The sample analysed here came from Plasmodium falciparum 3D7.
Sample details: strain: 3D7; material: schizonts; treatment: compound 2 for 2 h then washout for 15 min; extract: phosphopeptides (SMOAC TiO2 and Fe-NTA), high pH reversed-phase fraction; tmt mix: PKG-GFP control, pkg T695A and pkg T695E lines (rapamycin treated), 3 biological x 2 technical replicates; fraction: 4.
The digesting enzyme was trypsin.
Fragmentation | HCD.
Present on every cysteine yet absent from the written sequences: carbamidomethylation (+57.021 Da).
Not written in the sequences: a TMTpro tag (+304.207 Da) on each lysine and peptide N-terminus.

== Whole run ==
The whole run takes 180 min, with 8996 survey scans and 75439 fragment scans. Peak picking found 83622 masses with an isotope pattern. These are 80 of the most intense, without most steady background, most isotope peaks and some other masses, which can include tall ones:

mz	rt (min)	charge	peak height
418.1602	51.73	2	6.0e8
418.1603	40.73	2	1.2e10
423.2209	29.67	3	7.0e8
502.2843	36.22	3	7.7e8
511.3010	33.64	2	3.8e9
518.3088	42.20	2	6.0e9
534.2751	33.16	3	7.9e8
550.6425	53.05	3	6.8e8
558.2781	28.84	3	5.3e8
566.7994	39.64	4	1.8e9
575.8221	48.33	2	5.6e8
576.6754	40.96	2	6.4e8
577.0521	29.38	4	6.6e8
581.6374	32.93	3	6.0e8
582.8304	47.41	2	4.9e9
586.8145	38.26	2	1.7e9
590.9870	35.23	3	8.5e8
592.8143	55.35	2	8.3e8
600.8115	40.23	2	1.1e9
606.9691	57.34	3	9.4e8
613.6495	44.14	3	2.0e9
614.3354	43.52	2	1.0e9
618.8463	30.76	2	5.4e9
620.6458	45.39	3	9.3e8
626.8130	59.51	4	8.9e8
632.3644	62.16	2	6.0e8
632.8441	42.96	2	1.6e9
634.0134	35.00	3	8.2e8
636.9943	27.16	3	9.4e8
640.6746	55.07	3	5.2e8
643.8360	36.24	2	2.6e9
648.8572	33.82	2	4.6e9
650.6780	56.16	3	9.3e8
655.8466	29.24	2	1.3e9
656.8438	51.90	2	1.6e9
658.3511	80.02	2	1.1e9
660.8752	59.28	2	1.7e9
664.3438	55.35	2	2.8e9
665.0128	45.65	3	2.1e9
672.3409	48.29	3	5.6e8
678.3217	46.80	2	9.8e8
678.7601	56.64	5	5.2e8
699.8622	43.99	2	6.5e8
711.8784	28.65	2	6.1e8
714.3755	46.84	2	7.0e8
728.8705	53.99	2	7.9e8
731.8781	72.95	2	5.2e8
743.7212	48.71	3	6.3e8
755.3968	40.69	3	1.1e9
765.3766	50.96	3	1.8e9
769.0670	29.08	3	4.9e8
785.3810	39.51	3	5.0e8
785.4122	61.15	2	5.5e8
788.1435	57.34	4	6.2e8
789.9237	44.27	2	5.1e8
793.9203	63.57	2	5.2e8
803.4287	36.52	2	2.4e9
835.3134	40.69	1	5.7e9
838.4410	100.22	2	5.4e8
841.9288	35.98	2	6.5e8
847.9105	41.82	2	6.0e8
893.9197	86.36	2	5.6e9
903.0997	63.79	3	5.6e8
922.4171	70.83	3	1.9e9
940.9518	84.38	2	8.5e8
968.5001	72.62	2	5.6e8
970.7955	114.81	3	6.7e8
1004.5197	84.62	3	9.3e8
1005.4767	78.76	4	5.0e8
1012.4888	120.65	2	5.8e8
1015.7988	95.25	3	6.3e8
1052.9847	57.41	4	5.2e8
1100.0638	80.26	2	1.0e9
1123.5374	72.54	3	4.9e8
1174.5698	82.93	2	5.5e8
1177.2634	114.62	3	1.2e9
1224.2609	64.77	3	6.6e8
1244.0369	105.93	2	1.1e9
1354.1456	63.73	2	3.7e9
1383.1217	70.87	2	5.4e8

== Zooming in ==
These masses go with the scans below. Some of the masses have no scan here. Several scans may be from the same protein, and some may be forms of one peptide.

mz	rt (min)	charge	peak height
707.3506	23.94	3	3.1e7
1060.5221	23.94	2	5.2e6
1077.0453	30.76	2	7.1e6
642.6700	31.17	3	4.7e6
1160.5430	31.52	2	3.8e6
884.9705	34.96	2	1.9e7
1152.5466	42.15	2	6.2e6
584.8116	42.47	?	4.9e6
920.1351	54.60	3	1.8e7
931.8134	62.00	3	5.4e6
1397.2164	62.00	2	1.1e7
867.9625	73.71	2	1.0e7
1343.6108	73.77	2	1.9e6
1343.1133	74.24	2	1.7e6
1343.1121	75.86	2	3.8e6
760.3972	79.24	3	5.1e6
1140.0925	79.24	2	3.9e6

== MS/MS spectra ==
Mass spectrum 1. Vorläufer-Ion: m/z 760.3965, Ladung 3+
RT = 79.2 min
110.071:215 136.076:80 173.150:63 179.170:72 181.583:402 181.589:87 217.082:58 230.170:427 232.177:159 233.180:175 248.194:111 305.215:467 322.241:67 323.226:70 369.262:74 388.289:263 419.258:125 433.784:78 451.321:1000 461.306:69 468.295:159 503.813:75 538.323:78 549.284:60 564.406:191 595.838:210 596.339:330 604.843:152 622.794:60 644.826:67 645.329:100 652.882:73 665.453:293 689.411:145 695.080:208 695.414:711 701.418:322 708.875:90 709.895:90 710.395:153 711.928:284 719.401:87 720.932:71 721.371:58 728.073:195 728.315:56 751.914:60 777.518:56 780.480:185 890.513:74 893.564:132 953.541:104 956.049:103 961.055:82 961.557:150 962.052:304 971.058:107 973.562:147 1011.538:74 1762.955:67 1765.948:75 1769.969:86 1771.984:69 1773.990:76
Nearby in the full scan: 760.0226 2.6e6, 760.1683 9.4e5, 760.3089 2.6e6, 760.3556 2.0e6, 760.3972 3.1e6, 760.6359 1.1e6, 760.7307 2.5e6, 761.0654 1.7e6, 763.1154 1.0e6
Assigned peaks: y1 451.321, intact tag 305.215, y3 665.453, y2 564.406, y4 780.480, b3-98(2+) 468.295, y5 893.564, b6-98(2+)+i 645.329, b2(2+) 433.784, b4-98(2+) 503.813, b1(2+) 369.262, b6-98(2+) 644.826
Hits:
  KES(ph)AS(ph)DIDTIK (99%)

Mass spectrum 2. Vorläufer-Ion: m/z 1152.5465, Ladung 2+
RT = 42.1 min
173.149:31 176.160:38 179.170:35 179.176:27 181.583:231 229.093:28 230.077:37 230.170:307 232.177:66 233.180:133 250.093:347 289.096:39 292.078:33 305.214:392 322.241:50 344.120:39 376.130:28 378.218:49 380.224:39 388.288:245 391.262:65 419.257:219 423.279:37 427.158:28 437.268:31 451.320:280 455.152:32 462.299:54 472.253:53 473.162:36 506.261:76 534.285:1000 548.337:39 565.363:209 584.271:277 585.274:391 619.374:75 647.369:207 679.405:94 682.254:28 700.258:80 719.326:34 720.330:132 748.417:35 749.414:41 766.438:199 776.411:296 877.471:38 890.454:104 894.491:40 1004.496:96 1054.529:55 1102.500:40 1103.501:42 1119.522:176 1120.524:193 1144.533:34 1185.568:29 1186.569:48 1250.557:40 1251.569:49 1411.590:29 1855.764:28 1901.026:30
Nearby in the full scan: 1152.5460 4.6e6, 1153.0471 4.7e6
Assigned peaks: b2 534.285, intact tag 305.214, b4 776.411, y1 451.320, b1 419.257, y2 565.363, b3 647.369, y4 766.438, b7+i 1120.524, b7 1119.522, b5 890.454, b6 1004.496, y3 679.405, a3 619.374, a1 391.262, y6 1054.529, b8+i 1251.569, b7-17+i 1103.501, y4-17 749.414, b8 1250.557, y5 894.491, b7-17 1102.500, internal CQ 289.096, y2-17 548.337, internal NND 344.120, y5-17 877.471, internal ND 230.077, internal ENND 473.162, a4 748.417, internal MC 292.078, y7 1185.568, internal CQS 376.130, internal NN 229.093
Hits:
  NDIENNDMCQSNNK (99%)

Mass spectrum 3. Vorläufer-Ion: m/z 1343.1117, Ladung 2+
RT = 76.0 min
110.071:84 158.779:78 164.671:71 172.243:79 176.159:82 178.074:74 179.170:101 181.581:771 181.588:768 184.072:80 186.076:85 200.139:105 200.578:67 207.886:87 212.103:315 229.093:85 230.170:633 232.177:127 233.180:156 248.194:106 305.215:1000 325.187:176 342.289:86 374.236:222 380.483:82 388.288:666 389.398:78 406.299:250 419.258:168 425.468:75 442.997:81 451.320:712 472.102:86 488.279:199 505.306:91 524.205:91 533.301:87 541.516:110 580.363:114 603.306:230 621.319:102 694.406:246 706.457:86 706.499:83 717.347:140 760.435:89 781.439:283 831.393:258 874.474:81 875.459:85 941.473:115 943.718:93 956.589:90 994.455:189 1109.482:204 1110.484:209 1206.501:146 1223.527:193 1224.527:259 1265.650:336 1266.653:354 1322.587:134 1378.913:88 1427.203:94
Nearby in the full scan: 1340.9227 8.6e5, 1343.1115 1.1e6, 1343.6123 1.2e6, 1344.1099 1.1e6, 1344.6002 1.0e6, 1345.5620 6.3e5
Assigned peaks: intact tag 305.215, y1 451.320, y8+i 1266.653, y8 1265.650, y4 781.439, b8-98+i 1224.527, b5-98 831.393, y3 694.406, b3-98 603.306, b7-98+i 1110.484, b7-98 1109.482, b2-98 488.279, b8-98 1223.527, b6-98 994.455, internal PNI 325.187, b4-98 717.347, b9-98 1322.587, y5 941.473, y2 580.363
Hits:
  S(ph)NDNNYDNVPNICSNEK (99%)

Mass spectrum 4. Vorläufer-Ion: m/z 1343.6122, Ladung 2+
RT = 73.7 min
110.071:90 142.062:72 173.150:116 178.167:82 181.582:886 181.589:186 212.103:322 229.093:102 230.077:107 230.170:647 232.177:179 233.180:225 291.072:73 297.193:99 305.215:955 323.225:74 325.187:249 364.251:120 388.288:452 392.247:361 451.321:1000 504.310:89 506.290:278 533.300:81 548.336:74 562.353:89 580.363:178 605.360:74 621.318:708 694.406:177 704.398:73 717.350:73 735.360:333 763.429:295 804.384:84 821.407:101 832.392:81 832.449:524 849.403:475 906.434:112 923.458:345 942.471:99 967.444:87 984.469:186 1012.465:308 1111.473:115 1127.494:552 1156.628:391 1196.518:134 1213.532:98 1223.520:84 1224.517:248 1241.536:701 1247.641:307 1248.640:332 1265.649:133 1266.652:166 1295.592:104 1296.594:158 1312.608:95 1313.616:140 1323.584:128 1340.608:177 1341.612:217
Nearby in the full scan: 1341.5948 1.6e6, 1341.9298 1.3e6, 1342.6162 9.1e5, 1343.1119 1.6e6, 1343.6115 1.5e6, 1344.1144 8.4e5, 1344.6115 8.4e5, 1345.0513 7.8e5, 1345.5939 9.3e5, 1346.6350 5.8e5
Assigned peaks: y1 451.321, intact tag 305.215, b3 621.318, b8 1241.536, b7 1127.494, b5 849.403, b1 392.247, y5-98 923.458, b4 735.360, y8-98+i 1248.640, internal PN 212.103, b6 1012.465, y8-98 1247.641, y4-98 763.429, b2 506.290, internal PNI 325.187, b8-17 1224.517, b9+i 1341.612, a6 984.469, y2 580.363, y3 694.406, b9 1340.608, a9+i 1313.616, b9-17 1323.584, a1 364.251, internal ND 230.077, internal NN 229.093, a5 821.407, a9 1312.608, y2-18 562.353, b8-18 1223.520, b4-18 717.350
Hits:
  SNDNNYDNVPNICS(ph)NEK selected as M+1 (99%)

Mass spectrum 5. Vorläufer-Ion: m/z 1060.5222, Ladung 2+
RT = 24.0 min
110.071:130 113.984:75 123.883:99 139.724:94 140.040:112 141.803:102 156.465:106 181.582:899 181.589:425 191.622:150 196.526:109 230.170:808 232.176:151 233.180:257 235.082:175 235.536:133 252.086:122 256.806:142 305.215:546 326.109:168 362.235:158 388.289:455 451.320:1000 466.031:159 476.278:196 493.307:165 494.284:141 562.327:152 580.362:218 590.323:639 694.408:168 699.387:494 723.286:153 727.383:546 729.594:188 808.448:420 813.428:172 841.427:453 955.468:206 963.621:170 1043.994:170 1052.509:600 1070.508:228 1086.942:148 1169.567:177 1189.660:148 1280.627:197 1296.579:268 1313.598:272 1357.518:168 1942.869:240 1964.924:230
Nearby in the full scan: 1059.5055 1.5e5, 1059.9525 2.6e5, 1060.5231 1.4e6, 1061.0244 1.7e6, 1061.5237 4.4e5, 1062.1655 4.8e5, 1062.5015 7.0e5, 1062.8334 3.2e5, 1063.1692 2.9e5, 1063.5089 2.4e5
Assigned peaks: y1 451.320, b3 590.323, b4 727.383, intact tag 305.215, a4 699.387, b5 841.427, y4 808.448, y2 580.362, b6 955.468, b2 476.278, a5 813.428, y3 694.408, b1 362.235, a3 562.327, imm. H 110.071
Hits:
  GNNHNNNQDNNEK (99%)

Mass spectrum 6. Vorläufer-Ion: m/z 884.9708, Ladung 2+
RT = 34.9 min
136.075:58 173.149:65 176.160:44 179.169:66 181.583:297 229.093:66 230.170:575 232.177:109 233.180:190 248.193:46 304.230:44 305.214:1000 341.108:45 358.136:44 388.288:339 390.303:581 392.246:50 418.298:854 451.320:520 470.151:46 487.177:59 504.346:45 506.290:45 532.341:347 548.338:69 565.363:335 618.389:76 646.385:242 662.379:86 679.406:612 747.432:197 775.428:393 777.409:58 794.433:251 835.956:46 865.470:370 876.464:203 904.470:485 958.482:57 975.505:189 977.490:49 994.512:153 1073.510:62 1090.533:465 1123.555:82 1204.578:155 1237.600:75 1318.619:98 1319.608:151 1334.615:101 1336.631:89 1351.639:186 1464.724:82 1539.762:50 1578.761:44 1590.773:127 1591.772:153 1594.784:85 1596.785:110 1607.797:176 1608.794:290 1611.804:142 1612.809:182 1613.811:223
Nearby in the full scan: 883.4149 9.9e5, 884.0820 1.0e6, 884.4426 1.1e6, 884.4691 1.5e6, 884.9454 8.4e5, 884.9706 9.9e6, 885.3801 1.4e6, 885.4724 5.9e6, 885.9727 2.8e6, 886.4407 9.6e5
Assigned peaks: intact tag 305.214, b1 418.298, y3 679.406, a1 390.303, y1 451.320, b5 904.470, b7 1090.533, b4 775.428, y5 865.470, b2 532.341, y2 565.363, y4 794.433, b3 646.385, prec-17(2+) 876.464, a4 747.432, b6 975.505, y9 1351.639, b8 1204.578, y6 994.512, y9-17 1334.615, b9 1318.619, y3-17 662.379, y7 1123.555, a3 618.389, y8 1237.600, y2-17 548.338, internal NN 229.093, b7-17 1073.510, internal NNEE 487.177, y4-17 777.409, b6-17 958.482, y6-17 977.490, a2 504.346, internal NNE 358.136
Hits:
  INNEEADNNK (99%)

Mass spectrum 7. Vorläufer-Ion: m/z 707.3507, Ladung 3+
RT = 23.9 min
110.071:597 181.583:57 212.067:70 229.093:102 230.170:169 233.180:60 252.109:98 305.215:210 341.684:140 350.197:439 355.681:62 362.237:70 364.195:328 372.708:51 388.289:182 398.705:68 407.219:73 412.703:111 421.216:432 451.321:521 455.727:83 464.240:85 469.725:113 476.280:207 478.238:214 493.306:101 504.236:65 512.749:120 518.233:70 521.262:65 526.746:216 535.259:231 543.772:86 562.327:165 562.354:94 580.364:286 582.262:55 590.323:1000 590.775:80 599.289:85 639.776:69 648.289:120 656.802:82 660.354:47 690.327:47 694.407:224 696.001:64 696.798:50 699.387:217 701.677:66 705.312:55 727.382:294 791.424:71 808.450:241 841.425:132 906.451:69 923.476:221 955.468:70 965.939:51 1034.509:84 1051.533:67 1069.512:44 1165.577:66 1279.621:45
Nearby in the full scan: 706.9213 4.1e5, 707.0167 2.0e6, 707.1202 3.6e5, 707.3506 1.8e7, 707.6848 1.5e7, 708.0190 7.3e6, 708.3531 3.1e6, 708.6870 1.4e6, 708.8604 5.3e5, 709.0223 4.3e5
The same neutral mass as scan 5, in a different charge state and at about the same time. Recurring here: scan 5's b3, b4, b5, b6, y1, y2, y3 and y4.
Assigned peaks: b3 590.323, imm. H 110.071, y1 451.321, b5(2+) 421.216, b4(2+) 364.195, b4 727.382, y2 580.364, y4 808.450, b7(2+) 535.259, y3 694.407, y5 923.476, a4 699.387, b7-17(2+) 526.746, b6(2+) 478.238, intact tag 305.215, b2 476.280, a3 562.327, b5 841.425, b9-17(2+) 648.289, b6-17(2+) 469.725, b5-17(2+) 412.703, internal NN 229.093, internal NH 252.109, y2-18 562.354, b8(2+) 599.289, y6-17 1034.509, b9(2+) 656.802, b8-17(2+) 590.775, y4-17 791.424, b6 955.468, b1 362.237, y5-17 906.451, y6 1051.533, prec-17(3+) 701.677, y7 1165.577, b4-17(2+) 355.681, b10-17(2+) 705.312, y8 1279.621, b7 1069.512
Hits:
  GNNHNNNQDNNEK (99%)

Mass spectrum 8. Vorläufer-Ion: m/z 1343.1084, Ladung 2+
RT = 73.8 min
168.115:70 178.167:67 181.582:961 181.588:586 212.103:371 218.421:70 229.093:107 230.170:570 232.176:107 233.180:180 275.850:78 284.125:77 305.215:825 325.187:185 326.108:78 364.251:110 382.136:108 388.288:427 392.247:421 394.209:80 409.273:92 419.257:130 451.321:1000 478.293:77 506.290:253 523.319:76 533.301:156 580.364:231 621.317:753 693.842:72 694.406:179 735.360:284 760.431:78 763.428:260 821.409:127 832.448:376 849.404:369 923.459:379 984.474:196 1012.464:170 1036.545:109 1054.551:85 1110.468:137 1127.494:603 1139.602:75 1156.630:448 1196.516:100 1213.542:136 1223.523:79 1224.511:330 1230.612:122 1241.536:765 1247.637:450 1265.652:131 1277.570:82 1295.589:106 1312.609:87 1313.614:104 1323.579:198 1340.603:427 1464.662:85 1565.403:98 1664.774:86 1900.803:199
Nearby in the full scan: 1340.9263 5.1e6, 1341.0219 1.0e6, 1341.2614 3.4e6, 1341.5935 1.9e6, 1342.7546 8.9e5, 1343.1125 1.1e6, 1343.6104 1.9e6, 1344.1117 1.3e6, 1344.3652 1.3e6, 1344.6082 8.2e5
The same precursor as scan 3, but 2 min earlier. A modification may sit on another residue here, which would move the fragments between the two sites. The peaks in common include that scan's y1, y2 and y3.
Assigned peaks: y1 451.321, intact tag 305.215, b8 1241.536, b3 621.317, b7 1127.494, y8-98 1247.637, b9 1340.603, b1 392.247, y5-98 923.459, internal PN 212.103, b5 849.404, b8-17 1224.511, b4 735.360, y4-98 763.428, b2 506.290, y2 580.364, b9-17 1323.579, a6 984.474, internal PNI 325.187, y3 694.406, b6 1012.464, b7-17 1110.468, a8 1213.542, a5 821.409, a1 364.251, y6-98 1036.545, internal NN 229.093, a9+i 1313.614, a9 1312.609, b12 1664.774, b8-18 1223.523, a2 478.293
Hits:
  SNDNNYDNVPNICS(ph)NEK (99%)

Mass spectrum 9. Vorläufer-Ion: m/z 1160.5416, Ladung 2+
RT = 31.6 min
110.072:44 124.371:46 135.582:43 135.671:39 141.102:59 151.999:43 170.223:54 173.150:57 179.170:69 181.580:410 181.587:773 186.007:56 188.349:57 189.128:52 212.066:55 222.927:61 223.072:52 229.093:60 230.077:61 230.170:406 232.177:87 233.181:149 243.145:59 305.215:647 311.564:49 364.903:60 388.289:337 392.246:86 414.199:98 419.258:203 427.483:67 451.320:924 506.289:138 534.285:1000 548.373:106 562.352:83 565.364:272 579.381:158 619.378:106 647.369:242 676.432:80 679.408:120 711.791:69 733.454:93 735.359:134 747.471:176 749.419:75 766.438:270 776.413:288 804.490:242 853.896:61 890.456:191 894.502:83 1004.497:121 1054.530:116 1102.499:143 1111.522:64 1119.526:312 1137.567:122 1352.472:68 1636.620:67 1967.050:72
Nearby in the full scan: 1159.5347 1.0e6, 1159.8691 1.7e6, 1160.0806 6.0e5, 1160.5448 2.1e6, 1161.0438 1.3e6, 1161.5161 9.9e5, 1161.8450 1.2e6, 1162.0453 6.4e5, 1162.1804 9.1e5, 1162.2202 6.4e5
Compared with scan 2, the neutral mass is about 15.99 Da heavier. Recurring here: scan 2's b6, b7, y1, y2, y3, y4, y5 and y6.
Assigned peaks: b2 534.285, y1 451.320, intact tag 305.215, b7 1119.526, b4 776.413, y2 565.364, y4 766.438, b3 647.369, b1 419.258, b5 890.456, b7-17 1102.499, a2 506.289, y7-64 1137.567, b6 1004.497, y3 679.408, y6 1054.530, a3 619.378, y5 894.502, y4-17 749.419, internal ND 230.077, internal NN 229.093
Hits:
  NDIENNDM(ox)CQSNNK (99%)

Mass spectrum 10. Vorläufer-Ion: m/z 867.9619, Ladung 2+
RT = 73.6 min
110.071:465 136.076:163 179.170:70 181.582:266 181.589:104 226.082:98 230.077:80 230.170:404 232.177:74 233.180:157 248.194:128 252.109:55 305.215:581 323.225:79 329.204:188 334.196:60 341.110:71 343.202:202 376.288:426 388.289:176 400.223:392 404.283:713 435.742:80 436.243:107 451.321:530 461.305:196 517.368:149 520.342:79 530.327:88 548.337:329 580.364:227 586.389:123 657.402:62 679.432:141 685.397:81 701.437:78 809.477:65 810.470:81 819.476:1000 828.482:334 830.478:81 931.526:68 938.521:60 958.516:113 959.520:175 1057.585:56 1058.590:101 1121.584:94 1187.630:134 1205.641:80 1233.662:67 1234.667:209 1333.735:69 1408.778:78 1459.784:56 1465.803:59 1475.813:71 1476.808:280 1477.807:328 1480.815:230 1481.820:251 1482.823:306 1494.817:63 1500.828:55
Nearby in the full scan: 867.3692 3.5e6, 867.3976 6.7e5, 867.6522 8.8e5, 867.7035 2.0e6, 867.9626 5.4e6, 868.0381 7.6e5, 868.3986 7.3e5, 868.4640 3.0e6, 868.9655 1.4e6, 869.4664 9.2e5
Assigned peaks: b1 404.283, intact tag 305.215, y1 451.321, a1 376.288, y2 580.364, b2 517.368, y3 679.432, b3-98 586.389, b6-98 958.516, y8-98 1233.662, b7-98 1057.585
Hits:
  VLS(ph)NEEVEK (99%)

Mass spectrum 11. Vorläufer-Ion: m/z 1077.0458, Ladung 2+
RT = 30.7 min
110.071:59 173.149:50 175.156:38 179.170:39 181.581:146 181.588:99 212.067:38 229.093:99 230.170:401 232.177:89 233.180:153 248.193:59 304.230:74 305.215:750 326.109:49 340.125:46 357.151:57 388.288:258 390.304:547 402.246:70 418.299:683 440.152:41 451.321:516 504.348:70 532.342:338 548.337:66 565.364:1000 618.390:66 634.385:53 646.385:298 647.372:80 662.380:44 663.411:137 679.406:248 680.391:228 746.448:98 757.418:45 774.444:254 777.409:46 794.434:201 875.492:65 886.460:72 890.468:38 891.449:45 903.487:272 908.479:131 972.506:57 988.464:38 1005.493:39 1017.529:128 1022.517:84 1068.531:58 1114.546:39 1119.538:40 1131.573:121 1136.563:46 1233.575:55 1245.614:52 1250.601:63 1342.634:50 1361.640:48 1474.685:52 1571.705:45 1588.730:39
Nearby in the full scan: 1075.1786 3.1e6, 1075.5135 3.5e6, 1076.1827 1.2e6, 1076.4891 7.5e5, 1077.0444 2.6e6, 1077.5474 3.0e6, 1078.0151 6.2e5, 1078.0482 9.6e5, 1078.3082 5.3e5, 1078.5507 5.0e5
Assigned peaks: y2 565.364, intact tag 305.215, b1 418.299, a1 390.304, y1 451.321, b2 532.342, b3 646.385, b5 903.487, b4 774.444, y3 679.406, y4 794.434, y5 908.479, b6 1017.529, b7 1131.573, internal NN 229.093, a4 746.448, y6 1022.517, b5-17 886.460, a2 504.348, y2-17 548.337, a3 618.390, a5 875.492, y8 1250.601, prec-17(2+) 1068.531, internal NNQ 357.151, y8-17 1233.575, b8 1245.614, b10 1474.685, b9-17 1342.634, y9-18 1361.640, y7 1136.563, y4-17 777.409, b4-17 757.418, y5-17 891.449, b11-17 1571.705, y3-17 662.380, y7-17 1119.538, b7-17 1114.546, y6-17 1005.493, b11 1588.730
Hits:
  INNQENNNNN(deam)NNK (80%)
  INNQENNNNNN(deam)NK (20%)
The peaks do not settle the modification site.

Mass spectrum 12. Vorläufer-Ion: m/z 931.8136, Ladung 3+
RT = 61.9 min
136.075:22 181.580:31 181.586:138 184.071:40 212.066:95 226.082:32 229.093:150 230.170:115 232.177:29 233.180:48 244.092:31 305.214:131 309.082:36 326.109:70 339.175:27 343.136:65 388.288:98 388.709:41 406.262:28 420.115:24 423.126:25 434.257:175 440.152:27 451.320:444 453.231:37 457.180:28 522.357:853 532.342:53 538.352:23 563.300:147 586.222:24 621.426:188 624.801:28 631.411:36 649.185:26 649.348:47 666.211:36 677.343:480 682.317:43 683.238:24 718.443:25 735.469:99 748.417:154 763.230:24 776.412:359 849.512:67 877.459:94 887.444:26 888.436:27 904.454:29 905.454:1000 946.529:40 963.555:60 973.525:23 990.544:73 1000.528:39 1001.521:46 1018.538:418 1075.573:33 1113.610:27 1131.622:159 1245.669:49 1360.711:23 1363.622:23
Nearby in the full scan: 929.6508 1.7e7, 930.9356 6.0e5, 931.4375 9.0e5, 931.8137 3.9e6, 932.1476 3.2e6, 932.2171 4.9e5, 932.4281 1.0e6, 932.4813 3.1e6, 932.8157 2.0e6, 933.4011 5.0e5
Assigned peaks: b5 905.454, y2 522.357, b3 677.343, y1 451.320, b6 1018.538, b4 776.412, y3 621.426, b1 434.257, b7 1131.622, a4 748.417, internal NN 229.093, b2 563.300, intact tag 305.214, y4 735.469, a5 877.459, a6 990.544, y5 849.512, internal NNN 343.136, y6 963.555, b8 1245.669, a3 649.348, b6-17 1001.521, y6-17 946.529, b6-18 1000.528, y7-17 1075.573, internal EN-18 226.082, internal EN 244.092, a1 406.262, internal NNNN 457.180, b7-18 1113.610, b5-18 887.444, y4-17 718.443
Hits:
  EENVEIINNNNNENNNVAK (99%)

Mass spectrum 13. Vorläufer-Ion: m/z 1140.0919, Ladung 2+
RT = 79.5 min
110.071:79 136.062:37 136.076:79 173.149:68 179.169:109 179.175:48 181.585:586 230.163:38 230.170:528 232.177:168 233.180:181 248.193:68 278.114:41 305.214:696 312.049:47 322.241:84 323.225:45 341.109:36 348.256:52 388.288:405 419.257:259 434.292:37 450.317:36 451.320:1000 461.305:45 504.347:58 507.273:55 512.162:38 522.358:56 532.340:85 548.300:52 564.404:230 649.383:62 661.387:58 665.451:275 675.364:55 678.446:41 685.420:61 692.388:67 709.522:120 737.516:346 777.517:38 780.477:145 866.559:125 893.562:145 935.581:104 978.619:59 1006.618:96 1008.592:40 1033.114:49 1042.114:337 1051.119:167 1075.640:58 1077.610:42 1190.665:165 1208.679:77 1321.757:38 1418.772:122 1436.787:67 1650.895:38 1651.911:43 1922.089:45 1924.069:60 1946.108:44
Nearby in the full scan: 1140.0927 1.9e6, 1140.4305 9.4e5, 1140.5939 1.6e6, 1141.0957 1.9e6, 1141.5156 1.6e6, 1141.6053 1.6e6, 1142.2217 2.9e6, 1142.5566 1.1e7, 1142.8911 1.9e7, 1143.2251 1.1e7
The same neutral mass as scan 1, at another charge and at about the same time. Recurring here: that scan's y1, y2, y3, y4 and y5.
Assigned peaks: y1 451.320, intact tag 305.214, b1 737.516, y3 665.451, y2 564.404, y4 780.477, y5 893.562, b2 866.559, a1 709.522, b3-98 935.581, b4-98 1006.618, y7-98 1077.610, y6 1008.592, y1-17 434.292
Hits:
  KES(ph)AS(ph)DIDTIK (99%)

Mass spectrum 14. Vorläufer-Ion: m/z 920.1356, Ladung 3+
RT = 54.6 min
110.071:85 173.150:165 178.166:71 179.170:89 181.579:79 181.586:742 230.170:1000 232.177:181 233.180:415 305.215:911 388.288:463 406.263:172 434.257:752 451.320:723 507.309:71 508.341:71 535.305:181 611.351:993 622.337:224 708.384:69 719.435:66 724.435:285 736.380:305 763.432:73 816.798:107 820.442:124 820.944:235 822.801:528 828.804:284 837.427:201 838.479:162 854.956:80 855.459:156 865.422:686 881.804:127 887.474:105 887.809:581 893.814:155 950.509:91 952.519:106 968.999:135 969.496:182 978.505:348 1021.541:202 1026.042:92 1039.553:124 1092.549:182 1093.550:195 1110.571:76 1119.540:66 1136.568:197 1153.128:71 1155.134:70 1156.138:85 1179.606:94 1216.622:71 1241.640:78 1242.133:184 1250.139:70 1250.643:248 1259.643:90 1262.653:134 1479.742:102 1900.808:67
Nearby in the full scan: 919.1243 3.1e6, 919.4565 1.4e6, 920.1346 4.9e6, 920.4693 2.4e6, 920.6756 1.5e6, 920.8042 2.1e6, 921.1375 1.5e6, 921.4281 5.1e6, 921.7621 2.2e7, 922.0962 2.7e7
Assigned peaks: y2 611.351, intact tag 305.215, b1 434.257, y1 451.320, b5 865.422, b6 978.505, b4 736.380, y3 724.435, b9(2+)+i 820.944, b3 622.337, y6-98 1021.541, a5 837.427, y7-98 1136.568, b7+i 1093.550, b12-98(2+)+i 969.496, b7 1092.549, b2 535.305, a1 406.263, y4 838.479, b10-98(2+)+i 855.459, b12-98(2+) 968.999, b9(2+) 820.442, y5 952.519, prec-98(3+) 887.474, a6 950.509, b10-98(2+) 854.956, a2 507.309, a4 708.384
Hits:
  ETSNEINKDS(ph)NNICK (99%)

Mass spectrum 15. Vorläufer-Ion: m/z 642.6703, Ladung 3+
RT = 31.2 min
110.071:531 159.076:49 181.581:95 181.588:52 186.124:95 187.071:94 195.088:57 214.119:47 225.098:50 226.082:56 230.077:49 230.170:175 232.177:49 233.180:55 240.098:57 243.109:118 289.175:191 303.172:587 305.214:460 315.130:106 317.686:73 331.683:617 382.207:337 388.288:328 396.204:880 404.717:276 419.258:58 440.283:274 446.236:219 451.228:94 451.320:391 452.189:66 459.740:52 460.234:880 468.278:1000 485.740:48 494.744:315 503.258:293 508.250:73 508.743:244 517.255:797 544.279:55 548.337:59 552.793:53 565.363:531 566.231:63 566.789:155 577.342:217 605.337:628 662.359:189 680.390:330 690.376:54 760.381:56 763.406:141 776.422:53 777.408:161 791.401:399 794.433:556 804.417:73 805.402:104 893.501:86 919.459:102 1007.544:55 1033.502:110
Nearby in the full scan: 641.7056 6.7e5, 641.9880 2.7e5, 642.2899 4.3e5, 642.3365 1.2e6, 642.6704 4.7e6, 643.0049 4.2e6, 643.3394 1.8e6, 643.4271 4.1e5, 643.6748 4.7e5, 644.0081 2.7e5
Assigned peaks: b1 468.278, b4(2+) 396.204, b5(2+) 460.234, b6(2+) 517.255, b2 605.337, b3(2+) 331.683, b2(2+) 303.172, y4 794.433, imm. H 110.071, y2 565.363, intact tag 305.214, b4 791.401, y1 451.320, y3 680.390, a1 440.283, b6-17(2+) 508.743, a2 577.342, b3 662.359, y4-17 777.408, b7(2+) 566.789, a4 763.406, internal QN 243.109, b6 1033.502, internal GEQ 315.130, b5 919.459, internal NV-28 186.124, b5-18(2+) 451.228, internal GE 187.071, y5 893.501, b6-18(2+) 508.250, internal HGEQ 452.189, y2-17 548.337, internal HG 195.088, y6 1007.544, y4-18 776.422, internal GE-28 159.076, internal ND 230.077, internal NV 214.119
Hits:
  YHGEQNVNDNK (99%)

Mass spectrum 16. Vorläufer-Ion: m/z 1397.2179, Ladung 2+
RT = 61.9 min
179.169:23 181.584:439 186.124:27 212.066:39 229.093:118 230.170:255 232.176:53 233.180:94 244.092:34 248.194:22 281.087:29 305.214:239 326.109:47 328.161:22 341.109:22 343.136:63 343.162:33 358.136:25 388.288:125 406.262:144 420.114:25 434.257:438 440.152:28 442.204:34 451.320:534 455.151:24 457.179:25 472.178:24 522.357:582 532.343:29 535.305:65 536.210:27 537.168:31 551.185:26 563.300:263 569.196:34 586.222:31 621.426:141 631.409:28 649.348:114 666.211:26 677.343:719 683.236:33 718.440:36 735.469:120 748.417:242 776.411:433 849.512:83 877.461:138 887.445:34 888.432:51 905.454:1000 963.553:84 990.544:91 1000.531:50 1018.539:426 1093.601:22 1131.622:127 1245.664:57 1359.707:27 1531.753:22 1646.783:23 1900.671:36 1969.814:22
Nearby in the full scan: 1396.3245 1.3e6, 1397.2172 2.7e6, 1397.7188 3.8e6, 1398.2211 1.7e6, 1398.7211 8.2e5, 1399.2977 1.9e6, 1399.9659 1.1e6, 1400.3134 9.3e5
Same neutral mass as scan 12, in a different charge state and at about the same time. Shared peaks include scan 12's b7, b8, y1, y2, y3, y4, y5 and y6.
Assigned peaks: b5 905.454, b3 677.343, y2 522.357, y1 451.320, b1 434.257, b4 776.411, b6 1018.539, b2 563.300, a4 748.417, intact tag 305.214, a1 406.262, y3 621.426, a5 877.461, b7 1131.622, y4 735.469, internal NN 229.093, a3 649.348, a6 990.544, y6 963.553, y5 849.512, a2 535.305, internal NNN 343.136, b8 1245.664, b5-17 888.432, b6-18 1000.531, y4-17 718.440, internal NNNV 442.204, internal EN 244.092, b5-18 887.445, internal ENV 343.162, b9 1359.707, internal NNE 358.136, internal NNNN 457.179, internal NNNE 472.178, internal NNV 328.161, y11-17 1531.753
Hits:
  EENVEIINNNNNENNNVAK (99%)

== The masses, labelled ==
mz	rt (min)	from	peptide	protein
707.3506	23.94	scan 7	GNNHNNNQDNNEK	Uncharacterized protein (C0H4L6)
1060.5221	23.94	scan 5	GNNHNNNQDNNEK	Uncharacterized protein (C0H4L6)
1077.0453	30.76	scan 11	INNQENNNNN(deam)NNK (site uncertain)	Uncharacterized protein (C0H4L6)
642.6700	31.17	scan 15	YHGEQNVNDNK	Uncharacterized protein (C0H4L6)
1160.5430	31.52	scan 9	NDIENNDM(ox)CQSNNK	Uncharacterized protein (C0H4L6)
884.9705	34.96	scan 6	INNEEADNNK	Uncharacterized protein (C0H4L6)
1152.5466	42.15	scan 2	NDIENNDMCQSNNK	Uncharacterized protein (C0H4L6)
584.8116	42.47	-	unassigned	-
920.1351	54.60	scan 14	ETSNEINKDS(ph)NNICK	Uncharacterized protein (C0H4L6)
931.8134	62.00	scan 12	EENVEIINNNNNENNNVAK	Uncharacterized protein (C0H4L6)
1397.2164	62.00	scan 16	EENVEIINNNNNENNNVAK	Uncharacterized protein (C0H4L6)
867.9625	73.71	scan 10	VLS(ph)NEEVEK	Uncharacterized protein (C0H4L6)
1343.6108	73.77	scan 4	SNDNNYDNVPNICS(ph)NEK selected as M+1	Uncharacterized protein (C0H4L6)
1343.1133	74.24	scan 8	SNDNNYDNVPNICS(ph)NEK	Uncharacterized protein (C0H4L6)
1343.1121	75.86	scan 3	S(ph)NDNNYDNVPNICSNEK	Uncharacterized protein (C0H4L6)
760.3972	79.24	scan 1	KES(ph)AS(ph)DIDTIK	Uncharacterized protein (C0H4L6)
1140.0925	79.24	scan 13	KES(ph)AS(ph)DIDTIK	Uncharacterized protein (C0H4L6)

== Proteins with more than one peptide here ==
- Scans 1, 2, 3, 4, 5, 6, 7, 8, 9, 10, 11, 12, 13, 14, 15 and 16: 10 peptides of Uncharacterized protein (PF3D7_0706500, C0H4L6). These scans cover residues 648-668, 726-734, 757-773, 789-803, 832-845, 847-865, 875-887, 1297-1307 and 1386-1398 of its 1706 residues.